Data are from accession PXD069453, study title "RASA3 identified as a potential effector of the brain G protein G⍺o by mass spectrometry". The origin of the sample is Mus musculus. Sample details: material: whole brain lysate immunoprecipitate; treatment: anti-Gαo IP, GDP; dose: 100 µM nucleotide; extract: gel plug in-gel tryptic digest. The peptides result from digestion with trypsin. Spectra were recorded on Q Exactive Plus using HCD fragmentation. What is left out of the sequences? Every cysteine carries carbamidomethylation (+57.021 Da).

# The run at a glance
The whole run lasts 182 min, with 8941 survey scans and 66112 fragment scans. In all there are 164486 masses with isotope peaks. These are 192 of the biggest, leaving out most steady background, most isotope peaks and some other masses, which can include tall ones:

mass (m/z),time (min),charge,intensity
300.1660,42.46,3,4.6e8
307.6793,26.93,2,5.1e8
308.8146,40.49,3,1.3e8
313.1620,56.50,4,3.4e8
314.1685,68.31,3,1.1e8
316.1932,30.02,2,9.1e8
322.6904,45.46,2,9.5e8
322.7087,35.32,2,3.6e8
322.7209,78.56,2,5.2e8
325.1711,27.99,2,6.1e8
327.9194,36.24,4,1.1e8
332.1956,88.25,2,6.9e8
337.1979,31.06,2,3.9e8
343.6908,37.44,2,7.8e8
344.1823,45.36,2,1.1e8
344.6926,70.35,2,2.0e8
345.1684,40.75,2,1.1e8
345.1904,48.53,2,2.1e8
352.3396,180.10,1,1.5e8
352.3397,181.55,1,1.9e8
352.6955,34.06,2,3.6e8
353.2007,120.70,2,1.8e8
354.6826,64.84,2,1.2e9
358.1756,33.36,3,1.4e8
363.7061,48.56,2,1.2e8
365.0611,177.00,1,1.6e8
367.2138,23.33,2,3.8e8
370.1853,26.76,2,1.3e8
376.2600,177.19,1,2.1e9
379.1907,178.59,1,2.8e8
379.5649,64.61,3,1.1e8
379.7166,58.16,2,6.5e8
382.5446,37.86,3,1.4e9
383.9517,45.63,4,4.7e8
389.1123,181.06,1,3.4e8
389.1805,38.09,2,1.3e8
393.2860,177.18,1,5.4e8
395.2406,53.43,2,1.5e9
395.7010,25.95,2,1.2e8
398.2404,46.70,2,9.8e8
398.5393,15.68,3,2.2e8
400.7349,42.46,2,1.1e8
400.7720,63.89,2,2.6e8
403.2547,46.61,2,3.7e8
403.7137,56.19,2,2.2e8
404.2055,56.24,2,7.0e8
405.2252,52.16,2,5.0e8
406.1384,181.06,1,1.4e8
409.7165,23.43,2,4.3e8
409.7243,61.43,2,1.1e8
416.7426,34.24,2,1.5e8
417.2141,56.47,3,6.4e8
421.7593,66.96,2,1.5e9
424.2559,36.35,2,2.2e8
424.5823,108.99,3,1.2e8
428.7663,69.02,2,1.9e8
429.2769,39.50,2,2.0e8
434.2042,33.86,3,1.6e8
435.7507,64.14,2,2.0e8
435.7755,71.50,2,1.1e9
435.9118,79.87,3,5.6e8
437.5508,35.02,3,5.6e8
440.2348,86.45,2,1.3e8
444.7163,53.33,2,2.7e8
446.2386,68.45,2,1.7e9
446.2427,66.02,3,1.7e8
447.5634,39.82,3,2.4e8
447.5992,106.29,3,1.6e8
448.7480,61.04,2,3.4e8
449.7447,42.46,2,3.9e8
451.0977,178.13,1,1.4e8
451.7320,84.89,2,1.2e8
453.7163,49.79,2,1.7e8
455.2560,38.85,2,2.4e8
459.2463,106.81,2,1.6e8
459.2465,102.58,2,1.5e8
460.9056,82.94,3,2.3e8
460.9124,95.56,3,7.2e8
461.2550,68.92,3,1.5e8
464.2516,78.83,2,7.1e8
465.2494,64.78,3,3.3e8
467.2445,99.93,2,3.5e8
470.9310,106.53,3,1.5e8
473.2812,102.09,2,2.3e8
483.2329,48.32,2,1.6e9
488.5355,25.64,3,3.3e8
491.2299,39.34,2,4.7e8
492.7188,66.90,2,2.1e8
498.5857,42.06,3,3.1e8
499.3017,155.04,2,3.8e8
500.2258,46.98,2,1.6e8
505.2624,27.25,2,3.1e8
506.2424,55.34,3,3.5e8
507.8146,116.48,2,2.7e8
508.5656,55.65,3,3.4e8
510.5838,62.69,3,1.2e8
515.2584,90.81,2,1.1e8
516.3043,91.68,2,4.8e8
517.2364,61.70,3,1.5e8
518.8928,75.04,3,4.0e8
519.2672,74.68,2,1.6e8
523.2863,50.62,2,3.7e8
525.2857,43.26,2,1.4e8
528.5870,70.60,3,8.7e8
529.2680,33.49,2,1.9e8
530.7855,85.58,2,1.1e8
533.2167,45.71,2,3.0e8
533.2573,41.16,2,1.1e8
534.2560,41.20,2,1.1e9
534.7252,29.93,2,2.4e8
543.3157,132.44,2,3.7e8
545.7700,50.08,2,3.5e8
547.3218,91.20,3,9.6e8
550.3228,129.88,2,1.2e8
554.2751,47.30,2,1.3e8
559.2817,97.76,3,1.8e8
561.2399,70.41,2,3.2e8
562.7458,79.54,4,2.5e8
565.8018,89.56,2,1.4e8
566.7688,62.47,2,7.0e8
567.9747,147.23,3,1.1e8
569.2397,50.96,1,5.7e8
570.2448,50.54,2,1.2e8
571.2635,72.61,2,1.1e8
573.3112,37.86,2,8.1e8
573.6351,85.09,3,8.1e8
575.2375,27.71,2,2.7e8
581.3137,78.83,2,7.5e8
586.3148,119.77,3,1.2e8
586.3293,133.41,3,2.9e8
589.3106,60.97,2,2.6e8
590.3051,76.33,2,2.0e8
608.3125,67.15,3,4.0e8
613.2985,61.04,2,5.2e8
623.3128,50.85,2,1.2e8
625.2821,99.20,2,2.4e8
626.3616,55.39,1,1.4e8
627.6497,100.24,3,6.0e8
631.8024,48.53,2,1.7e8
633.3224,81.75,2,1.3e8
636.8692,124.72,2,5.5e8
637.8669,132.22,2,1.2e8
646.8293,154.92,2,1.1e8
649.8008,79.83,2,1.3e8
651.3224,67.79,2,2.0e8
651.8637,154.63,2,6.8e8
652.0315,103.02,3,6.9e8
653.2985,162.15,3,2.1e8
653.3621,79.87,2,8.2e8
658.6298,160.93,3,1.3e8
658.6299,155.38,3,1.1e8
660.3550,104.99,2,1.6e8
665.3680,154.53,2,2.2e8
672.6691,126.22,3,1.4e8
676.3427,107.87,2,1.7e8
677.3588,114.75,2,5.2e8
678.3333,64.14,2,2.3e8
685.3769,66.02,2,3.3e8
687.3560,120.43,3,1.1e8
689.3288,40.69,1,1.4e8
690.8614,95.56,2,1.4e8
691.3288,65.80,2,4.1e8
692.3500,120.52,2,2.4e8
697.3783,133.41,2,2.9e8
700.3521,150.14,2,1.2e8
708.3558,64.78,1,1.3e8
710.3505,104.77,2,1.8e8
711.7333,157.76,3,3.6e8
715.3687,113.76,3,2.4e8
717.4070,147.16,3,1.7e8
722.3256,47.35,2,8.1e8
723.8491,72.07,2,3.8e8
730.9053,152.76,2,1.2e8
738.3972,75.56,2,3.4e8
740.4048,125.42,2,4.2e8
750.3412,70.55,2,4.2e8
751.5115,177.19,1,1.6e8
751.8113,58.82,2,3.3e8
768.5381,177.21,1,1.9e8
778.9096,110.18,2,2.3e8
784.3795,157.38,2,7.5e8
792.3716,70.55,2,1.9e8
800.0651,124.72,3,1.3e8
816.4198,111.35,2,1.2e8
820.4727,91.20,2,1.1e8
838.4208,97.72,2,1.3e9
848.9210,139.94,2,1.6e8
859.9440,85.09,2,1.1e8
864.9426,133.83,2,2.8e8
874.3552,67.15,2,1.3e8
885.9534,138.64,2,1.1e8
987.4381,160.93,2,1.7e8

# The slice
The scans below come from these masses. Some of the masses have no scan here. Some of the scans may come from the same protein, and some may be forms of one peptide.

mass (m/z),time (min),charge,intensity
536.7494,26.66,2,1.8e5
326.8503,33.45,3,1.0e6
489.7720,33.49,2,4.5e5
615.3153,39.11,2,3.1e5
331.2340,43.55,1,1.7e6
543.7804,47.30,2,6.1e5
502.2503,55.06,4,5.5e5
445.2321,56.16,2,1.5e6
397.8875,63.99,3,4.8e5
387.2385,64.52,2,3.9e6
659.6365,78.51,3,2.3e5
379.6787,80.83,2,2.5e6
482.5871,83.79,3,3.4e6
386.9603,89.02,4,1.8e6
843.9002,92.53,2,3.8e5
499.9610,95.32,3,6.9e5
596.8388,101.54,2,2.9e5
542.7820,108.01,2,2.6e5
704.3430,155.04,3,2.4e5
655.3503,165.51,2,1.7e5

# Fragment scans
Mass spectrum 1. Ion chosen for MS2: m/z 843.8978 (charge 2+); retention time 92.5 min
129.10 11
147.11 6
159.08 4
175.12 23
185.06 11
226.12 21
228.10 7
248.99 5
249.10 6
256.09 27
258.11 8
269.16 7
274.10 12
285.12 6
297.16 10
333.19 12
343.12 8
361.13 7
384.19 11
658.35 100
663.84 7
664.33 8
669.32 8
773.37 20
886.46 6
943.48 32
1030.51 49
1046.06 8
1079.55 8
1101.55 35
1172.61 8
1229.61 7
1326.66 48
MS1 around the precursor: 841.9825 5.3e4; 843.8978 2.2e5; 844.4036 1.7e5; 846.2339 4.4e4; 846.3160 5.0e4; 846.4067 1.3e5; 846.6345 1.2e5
Identified fragments:
658.35 → y6
1030.51 → y10
1326.66 → y14
1101.55 → y11
943.48 → y9
256.09 → b3-18
175.12 → y1
226.12 → PGA internal
773.37 → y7
333.19 → y3
274.10 → b3
185.06 → b2-18
384.19 → PGAAS internal
297.16 → PGAA internal
664.33 → y14(2+) iso1
343.12 → b4-18
663.84 → y14(2+)
1229.61 → y13
361.13 → b4
886.46 → y8
Possible sequences:
#1 DSASPGAASGLDPLDSAR | 99%
From: Potassium/sodium hyperpolarization-activated cyclic nucleotide-gated channel 2 (Hcn2, O88703)

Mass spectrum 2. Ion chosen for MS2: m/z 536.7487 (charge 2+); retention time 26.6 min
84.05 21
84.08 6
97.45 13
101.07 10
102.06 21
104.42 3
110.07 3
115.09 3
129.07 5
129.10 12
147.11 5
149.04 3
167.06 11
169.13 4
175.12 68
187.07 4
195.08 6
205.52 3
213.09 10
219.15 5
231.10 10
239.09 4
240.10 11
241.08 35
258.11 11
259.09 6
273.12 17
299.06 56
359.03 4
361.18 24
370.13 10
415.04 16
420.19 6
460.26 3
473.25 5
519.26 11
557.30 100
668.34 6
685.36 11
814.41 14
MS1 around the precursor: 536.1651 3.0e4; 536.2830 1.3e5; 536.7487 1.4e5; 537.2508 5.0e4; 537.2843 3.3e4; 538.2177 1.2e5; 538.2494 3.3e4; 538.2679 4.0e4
Identified fragments:
557.30 → y5
175.12 → y1
241.08 → b2-18
361.18 → y3
84.05 → imm. E-18
102.06 → a1
814.41 → y7
258.11 → EQ internal
240.10 → EQ-18 internal
685.36 → y6
231.10 → a2
370.13 → b3-18
101.07 → imm. Q
668.34 → y6-17
259.09 → b2
187.07 → GE internal
460.26 → y4
Possible sequences:
#1 EEEQPVGER | 99%
From: Centriole, cilia and spindle-associated protein (Ccsap, Q8QZT2)

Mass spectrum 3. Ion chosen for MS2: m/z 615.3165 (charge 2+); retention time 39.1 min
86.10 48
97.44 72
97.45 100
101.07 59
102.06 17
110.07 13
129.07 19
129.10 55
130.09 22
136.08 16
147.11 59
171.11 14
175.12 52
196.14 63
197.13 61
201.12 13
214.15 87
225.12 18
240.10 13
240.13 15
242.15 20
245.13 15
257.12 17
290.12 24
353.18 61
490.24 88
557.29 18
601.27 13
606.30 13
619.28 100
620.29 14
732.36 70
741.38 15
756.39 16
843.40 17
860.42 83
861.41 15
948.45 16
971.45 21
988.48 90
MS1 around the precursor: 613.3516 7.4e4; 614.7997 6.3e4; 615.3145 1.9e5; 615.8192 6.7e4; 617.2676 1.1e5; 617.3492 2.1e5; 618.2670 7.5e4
Identified fragments:
619.28 → y5
988.48 → y8
490.24 → y4
214.15 → a2
860.42 → y7
732.36 → y6
353.18 → b3-17
101.07 → a1
175.12 → y1
86.10 → imm. L/I
971.45 → y8-17
242.15 → b2
225.12 → b2-17
843.40 → y7-17
257.12 → QQ internal
102.06 → imm. E
601.27 → y5-18
Possible sequences:
#1 QIQQLESNNR | 99%
From: Rho-associated protein kinase 2 (Rock2, P70336)

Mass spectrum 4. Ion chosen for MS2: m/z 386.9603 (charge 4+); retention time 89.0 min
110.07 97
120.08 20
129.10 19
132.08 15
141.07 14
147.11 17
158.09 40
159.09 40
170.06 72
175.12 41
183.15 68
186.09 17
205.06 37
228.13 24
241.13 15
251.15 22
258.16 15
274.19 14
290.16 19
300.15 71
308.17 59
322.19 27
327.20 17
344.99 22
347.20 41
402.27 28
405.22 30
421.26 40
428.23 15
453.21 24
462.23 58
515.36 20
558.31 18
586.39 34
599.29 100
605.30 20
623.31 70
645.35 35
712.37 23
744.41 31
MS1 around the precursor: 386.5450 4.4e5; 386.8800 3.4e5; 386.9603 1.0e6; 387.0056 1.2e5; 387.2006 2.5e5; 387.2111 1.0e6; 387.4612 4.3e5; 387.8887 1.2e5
Identified fragments:
599.29 → y5
110.07 → imm. H
300.15 → y5(2+)
623.31 → b6
308.17 → b3
462.23 → y4
347.20 → y3
175.12 → y1
421.26 → b4
158.09 → y1-17
405.22 → y7(2+)
453.21 → HLSD internal
712.37 → y6
251.15 → LH internal
605.30 → b6-18
290.16 → b3-18
Possible sequences:
#1 GLHLSDIPIHDATR | 99%
From: Guanylate cyclase soluble subunit alpha-2 (Gucy1a2, F8VQK3)

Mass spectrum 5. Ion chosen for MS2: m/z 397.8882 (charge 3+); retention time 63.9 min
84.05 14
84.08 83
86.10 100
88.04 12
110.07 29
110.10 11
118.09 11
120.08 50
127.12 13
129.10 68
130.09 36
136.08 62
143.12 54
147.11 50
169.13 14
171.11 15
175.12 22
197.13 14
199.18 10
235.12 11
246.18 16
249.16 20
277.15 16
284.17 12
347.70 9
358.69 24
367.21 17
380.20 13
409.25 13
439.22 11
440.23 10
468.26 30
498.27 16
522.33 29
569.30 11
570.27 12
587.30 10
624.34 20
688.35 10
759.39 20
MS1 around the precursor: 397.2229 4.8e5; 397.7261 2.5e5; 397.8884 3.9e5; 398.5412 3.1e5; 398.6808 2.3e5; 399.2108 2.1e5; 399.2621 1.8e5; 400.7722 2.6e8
Identified fragments:
86.10 → imm. L/I
84.08 → imm. K-17
759.39 → b7
84.05 → imm. E-18
380.20 → b7(2+)
570.27 → b5-17
569.30 → b5-18
235.12 → b4-17(2+)
688.35 → b6
587.30 → b5
Possible sequences:
#1 KEVETTALSTI | 35%
From: Titin (Ttn, A2ASS6), if the peptide is right

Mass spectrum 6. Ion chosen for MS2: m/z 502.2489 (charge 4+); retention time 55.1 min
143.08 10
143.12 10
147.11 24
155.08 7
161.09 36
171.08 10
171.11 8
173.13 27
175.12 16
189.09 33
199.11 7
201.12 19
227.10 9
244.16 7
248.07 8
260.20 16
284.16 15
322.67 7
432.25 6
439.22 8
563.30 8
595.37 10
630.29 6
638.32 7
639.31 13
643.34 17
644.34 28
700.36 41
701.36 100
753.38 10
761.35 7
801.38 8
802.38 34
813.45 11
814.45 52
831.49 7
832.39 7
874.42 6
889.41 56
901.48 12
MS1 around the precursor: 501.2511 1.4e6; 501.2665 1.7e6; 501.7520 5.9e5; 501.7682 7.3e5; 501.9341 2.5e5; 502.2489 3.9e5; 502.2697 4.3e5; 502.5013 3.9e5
Identified fragments:
147.11 → y1
260.20 → y2
439.22 → b4-17
Possible sequences:
#1 TKPEASGTENEDKVMEIK | 60%
From: Guanylate cyclase soluble subunit alpha-2 (Gucy1a2, F8VQK3), if the peptide is right

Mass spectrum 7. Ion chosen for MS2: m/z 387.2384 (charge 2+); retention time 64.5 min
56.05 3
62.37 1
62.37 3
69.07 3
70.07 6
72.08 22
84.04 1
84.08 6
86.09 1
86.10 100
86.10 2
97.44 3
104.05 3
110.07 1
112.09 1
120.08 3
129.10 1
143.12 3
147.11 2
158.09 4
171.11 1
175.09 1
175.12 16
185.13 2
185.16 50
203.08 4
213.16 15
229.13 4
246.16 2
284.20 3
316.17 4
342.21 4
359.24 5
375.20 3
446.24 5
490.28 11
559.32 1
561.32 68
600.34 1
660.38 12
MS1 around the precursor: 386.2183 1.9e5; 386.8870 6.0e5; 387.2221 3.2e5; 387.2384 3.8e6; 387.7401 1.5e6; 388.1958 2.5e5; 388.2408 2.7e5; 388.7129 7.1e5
Identified fragments:
86.10 → imm. L/I
561.32 → y5
185.16 → a2
72.08 → imm. V
175.12 → y1
213.16 → b2
660.38 → y6
490.28 → y4
359.24 → y3
229.13 → y2-17
316.17 → AMI internal
203.08 → AM internal
158.09 → y1-17
342.21 → y3-17
104.05 → imm. M
143.12 → VA-28 internal
284.20 → b3
246.16 → y2
185.13 → IA internal
175.09 → AM-28 internal
112.09 → imm. R-17
171.11 → VA internal
Possible sequences:
#1 IVAMIAR | 99%
From: AP-3 complex subunit beta-2 (Ap3b2, Q9JME5)
Probable second peptide in the scan: KDITAALAAER (3+, m/z 386.89): y3 375.20, y4 446.24, y5 559.32, b6 600.34

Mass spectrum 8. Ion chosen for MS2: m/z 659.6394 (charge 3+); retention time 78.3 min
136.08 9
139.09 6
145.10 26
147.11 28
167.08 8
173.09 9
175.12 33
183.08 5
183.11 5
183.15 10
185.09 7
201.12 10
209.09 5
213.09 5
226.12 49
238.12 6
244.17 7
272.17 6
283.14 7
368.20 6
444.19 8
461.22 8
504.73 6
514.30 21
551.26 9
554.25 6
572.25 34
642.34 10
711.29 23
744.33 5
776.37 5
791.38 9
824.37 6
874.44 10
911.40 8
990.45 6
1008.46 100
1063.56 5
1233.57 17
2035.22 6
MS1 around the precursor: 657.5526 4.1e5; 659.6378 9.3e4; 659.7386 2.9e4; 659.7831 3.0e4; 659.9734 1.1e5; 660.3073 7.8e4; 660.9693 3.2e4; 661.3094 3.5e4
Identified fragments:
1008.46 → y9
226.12 → QP internal
572.25 → PSAGMQ internal
175.12 → y1
145.10 → a2
711.29 → y6
1233.57 → y11
201.12 → SL internal
173.09 → b2
551.26 → y5
167.08 → PS-18 internal
444.19 → PSAGM internal
185.09 → PS internal
504.73 → y9(2+)
990.45 → y9-18
824.37 → y7
744.33 → b8
183.11 → SL-18 internal
Possible sequences:
#1 TAPSAGMQPQPSLCSSAMR | 90%
From: calcium/calmodulin-dependent protein kinase (Camk2g, A0A2I3BQP6)

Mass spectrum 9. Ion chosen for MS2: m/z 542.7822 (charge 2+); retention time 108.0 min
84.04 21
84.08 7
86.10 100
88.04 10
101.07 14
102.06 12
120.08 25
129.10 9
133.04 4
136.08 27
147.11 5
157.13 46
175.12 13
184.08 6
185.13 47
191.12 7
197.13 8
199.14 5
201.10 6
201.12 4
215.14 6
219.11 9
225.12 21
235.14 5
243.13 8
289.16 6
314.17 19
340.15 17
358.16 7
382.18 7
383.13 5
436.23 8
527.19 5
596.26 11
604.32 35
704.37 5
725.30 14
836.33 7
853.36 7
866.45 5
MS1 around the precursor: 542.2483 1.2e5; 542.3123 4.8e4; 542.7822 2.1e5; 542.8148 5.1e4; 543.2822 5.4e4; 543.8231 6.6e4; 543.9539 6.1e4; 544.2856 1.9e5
Identified fragments:
604.32 → y6
136.08 → imm. Y
120.08 → imm. F
175.12 → y1
219.11 → b2
191.12 → a2
382.18 → b3
201.10 → b2-18
866.45 → y8
Possible sequences:
#1 FAYVPFGAGR | 65%
From: Lanosterol 14-alpha demethylase (Cyp51a1, Q8K0C4), if the peptide is right

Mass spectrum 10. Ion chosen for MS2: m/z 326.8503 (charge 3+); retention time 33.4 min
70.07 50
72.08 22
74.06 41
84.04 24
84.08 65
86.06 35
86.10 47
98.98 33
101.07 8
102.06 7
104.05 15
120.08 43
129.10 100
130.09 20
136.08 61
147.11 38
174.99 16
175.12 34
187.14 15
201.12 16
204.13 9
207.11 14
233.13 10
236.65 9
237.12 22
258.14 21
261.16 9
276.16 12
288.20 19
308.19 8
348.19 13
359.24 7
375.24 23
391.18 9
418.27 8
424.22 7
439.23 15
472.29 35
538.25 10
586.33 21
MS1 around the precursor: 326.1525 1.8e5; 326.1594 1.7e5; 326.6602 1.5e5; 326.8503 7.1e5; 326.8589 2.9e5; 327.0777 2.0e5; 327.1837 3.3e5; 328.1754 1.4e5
Identified fragments:
84.08 → imm. K-17
136.08 → imm. Y
70.07 → imm. P
86.10 → imm. L/I
74.06 → a1
472.29 → y4
175.12 → y1
375.24 → y3
237.12 → a2
586.33 → y5
288.20 → y2
236.65 → y4(2+)
Possible sequences:
#1 TYKNPSLR | 99%
From: Adenylyl cyclase-associated protein 2 (Cap2, Q9CYT6)

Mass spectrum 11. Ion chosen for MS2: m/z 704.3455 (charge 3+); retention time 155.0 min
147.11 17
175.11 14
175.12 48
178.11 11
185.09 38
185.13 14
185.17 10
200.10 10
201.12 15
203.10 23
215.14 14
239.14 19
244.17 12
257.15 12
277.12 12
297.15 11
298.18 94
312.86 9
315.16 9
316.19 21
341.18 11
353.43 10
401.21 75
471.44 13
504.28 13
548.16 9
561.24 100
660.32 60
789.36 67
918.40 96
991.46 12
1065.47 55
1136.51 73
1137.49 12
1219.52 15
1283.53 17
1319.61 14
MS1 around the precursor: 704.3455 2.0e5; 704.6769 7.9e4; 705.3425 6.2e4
Identified fragments:
561.24 → y4
918.40 → y7
298.18 → b3-18
401.21 → y3
1136.51 → y9
789.36 → y6
660.32 → y5
1065.47 → y8
175.12 → y1
185.09 → b2-18
203.10 → b2
316.19 → b3
1283.53 → y10
175.11 → a2
215.14 → TL internal
277.12 → FE internal
Possible sequences:
#1 TTLVAGSVVM[Oxidation]AFEEVCPER | 99%
From: AP-3 complex subunit beta-2 (Ap3b2, Q9JME5)

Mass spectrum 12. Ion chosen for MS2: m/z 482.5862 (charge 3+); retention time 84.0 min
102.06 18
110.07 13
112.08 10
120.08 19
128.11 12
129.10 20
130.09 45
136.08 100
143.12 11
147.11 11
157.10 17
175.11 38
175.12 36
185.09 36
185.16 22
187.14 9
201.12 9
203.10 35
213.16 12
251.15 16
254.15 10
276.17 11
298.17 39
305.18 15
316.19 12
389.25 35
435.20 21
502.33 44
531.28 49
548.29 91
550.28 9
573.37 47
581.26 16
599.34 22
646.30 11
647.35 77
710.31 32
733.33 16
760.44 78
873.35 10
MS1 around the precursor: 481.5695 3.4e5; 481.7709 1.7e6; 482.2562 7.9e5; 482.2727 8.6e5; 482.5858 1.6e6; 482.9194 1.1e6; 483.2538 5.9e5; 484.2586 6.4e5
Identified fragments:
136.08 → imm. Y
573.37 → y5
502.33 → y4
175.12 → y1
389.25 → y3
710.31 → b6
102.06 → imm. E
251.15 → b2
110.07 → imm. H
276.17 → y2
Possible sequences:
#1 HLQSDEYALLTR | 99%
From: Synaptic vesicle glycoprotein 2C (Sv2c, Q69ZS6)

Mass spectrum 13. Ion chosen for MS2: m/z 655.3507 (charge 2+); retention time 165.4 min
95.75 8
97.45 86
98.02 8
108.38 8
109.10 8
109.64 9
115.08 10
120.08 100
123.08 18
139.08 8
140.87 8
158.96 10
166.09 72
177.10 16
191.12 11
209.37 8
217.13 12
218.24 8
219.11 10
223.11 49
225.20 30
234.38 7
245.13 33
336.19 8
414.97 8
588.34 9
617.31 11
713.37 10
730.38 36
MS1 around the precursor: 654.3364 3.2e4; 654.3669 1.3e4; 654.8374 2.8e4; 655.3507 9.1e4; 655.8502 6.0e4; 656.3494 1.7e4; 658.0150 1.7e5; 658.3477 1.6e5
Identified fragments:
120.08 → imm. F
166.09 → y1
223.11 → y2
730.38 → b7
245.13 → PF internal
217.13 → PF-28 internal
191.12 → a2
617.31 → b6
713.37 → b7-17
219.11 → b2
336.19 → y3
Possible sequences:
#1 AFVGNQLPFIGF | 99%
From: Rho-associated protein kinase 2 (Rock2, P70336)

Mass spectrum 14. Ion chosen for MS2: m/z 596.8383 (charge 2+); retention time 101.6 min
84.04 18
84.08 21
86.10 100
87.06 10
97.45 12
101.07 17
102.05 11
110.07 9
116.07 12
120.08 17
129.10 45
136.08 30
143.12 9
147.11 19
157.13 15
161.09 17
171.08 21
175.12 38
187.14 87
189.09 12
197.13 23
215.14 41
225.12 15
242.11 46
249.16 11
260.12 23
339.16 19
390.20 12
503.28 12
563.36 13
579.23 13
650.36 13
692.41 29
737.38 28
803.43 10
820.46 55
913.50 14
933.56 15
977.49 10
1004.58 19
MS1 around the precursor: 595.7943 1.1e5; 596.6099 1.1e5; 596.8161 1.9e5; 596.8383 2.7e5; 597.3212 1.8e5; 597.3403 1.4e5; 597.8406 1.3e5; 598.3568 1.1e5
Identified fragments:
86.10 → imm. L/I
820.46 → y7
242.11 → b3-18
175.12 → y1
692.41 → y6
260.12 → b3
171.08 → b2-18
1004.58 → y9
84.04 → imm. Q-17
101.07 → imm. Q
120.08 → imm. F
161.09 → a2
933.56 → y8
189.09 → b2
803.43 → y7-17
Possible sequences:
#1 TSALQFVTGIR | 60%
#2 TSAQLFVTGIR | 15%
The peaks leave doubt about the order of one residue pair.

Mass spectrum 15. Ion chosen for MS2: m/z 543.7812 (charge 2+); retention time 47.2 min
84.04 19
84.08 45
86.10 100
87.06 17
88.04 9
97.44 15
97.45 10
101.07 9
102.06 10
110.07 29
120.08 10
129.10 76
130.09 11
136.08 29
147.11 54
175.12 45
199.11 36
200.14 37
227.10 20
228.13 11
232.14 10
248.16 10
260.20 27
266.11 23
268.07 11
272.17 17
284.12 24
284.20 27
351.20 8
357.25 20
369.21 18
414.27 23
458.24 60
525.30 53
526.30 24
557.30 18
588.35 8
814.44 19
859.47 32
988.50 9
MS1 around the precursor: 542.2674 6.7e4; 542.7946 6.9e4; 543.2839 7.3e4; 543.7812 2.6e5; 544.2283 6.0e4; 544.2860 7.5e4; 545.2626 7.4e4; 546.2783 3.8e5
Identified fragments:
86.10 → imm. L/I
458.24 → y4
175.12 → y1
284.12 → PEG internal
266.11 → PEG-18 internal
84.04 → imm. E-18
814.44 → y8
557.30 → y5
87.06 → imm. N
102.06 → imm. E
232.14 → y2
Possible sequences:
#1 TGNGSLVPEGR | 99%
From: calcium/calmodulin-dependent protein kinase (Camk2g, A0A2I3BQP6)

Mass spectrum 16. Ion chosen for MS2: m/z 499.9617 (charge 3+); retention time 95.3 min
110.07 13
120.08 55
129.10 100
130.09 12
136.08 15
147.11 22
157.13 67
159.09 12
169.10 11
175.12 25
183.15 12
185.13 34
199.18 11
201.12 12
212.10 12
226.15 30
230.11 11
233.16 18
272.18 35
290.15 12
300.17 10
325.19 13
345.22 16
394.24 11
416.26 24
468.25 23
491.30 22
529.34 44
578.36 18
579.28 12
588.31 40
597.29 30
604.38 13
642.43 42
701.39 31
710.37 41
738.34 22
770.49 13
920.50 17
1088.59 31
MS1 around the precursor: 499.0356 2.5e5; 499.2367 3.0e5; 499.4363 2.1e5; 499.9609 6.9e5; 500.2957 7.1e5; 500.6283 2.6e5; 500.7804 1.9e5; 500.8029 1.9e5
Identified fragments:
129.10 → y1-18
157.13 → a2
120.08 → imm. F
710.37 → y6
185.13 → b2
1088.59 → y10
597.29 → y5
468.25 → y4
147.11 → y1
491.30 → PKPAP internal
578.36 → b6
920.50 → y8
770.49 → b8-18
604.38 → PKPAPI internal
290.15 → y5-18(2+)
579.28 → y5-18
130.09 → y1-17
394.24 → APKP internal
Possible sequences:
#1 LAPKPAPILESSFK | 99%
From: AP-3 complex subunit beta-2 (Ap3b2, Q9JME5)

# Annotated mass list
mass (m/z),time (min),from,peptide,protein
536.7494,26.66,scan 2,EEEQPVGER,Ccsap
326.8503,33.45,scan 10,TYKNPSLR,Cap2
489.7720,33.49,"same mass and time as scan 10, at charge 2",TYKNPSLR,Cap2
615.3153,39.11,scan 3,QIQQLESNNR,Rock2
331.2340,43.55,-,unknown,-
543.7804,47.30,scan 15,TGNGSLVPEGR,Camk2g
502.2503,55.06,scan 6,TKPEASGTENEDKVMEIK (uncertain),"Gucy1a2, if the peptide is right"
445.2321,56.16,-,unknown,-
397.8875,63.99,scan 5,KEVETTALSTI (only a guess),"Ttn, if the peptide is right"
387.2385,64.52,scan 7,IVAMIAR,Ap3b2
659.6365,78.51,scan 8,TAPSAGMQPQPSLCSSAMR,Camk2g
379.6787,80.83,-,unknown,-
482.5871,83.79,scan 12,HLQSDEYALLTR,Sv2c
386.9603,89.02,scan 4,GLHLSDIPIHDATR,Gucy1a2
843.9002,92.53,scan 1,DSASPGAASGLDPLDSAR,Hcn2
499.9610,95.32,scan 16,LAPKPAPILESSFK,Ap3b2
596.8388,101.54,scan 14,TSALQFVTGIR (uncertain),-
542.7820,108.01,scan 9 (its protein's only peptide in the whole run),FAYVPFGAGR (uncertain),"Cyp51a1, if the peptide is right (rests on one peptide)"
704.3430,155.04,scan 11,TTLVAGSVVM[Oxidation]AFEEVCPER,Ap3b2
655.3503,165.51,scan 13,AFVGNQLPFIGF,Rock2

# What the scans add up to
- Scans 3 and 13: 2 peptides of Rho-associated protein kinase 2 (Rock2, P70336). These scans cover residues 402-413 and 591-600 of its 1388 residues.
- Scans 7, 11 and 16: 3 peptides of AP-3 complex subunit beta-2 (Ap3b2, Q9JME5). These scans cover residues 61-67, 195-213 and 604-617 of its 1082 residues.
- Scans 8 and 15: 2 peptides of calcium/calmodulin-dependent protein kinase (Camk2g, A0A2I3BQP6). These scans cover residues 399-409 and 415-433 of its 565 residues.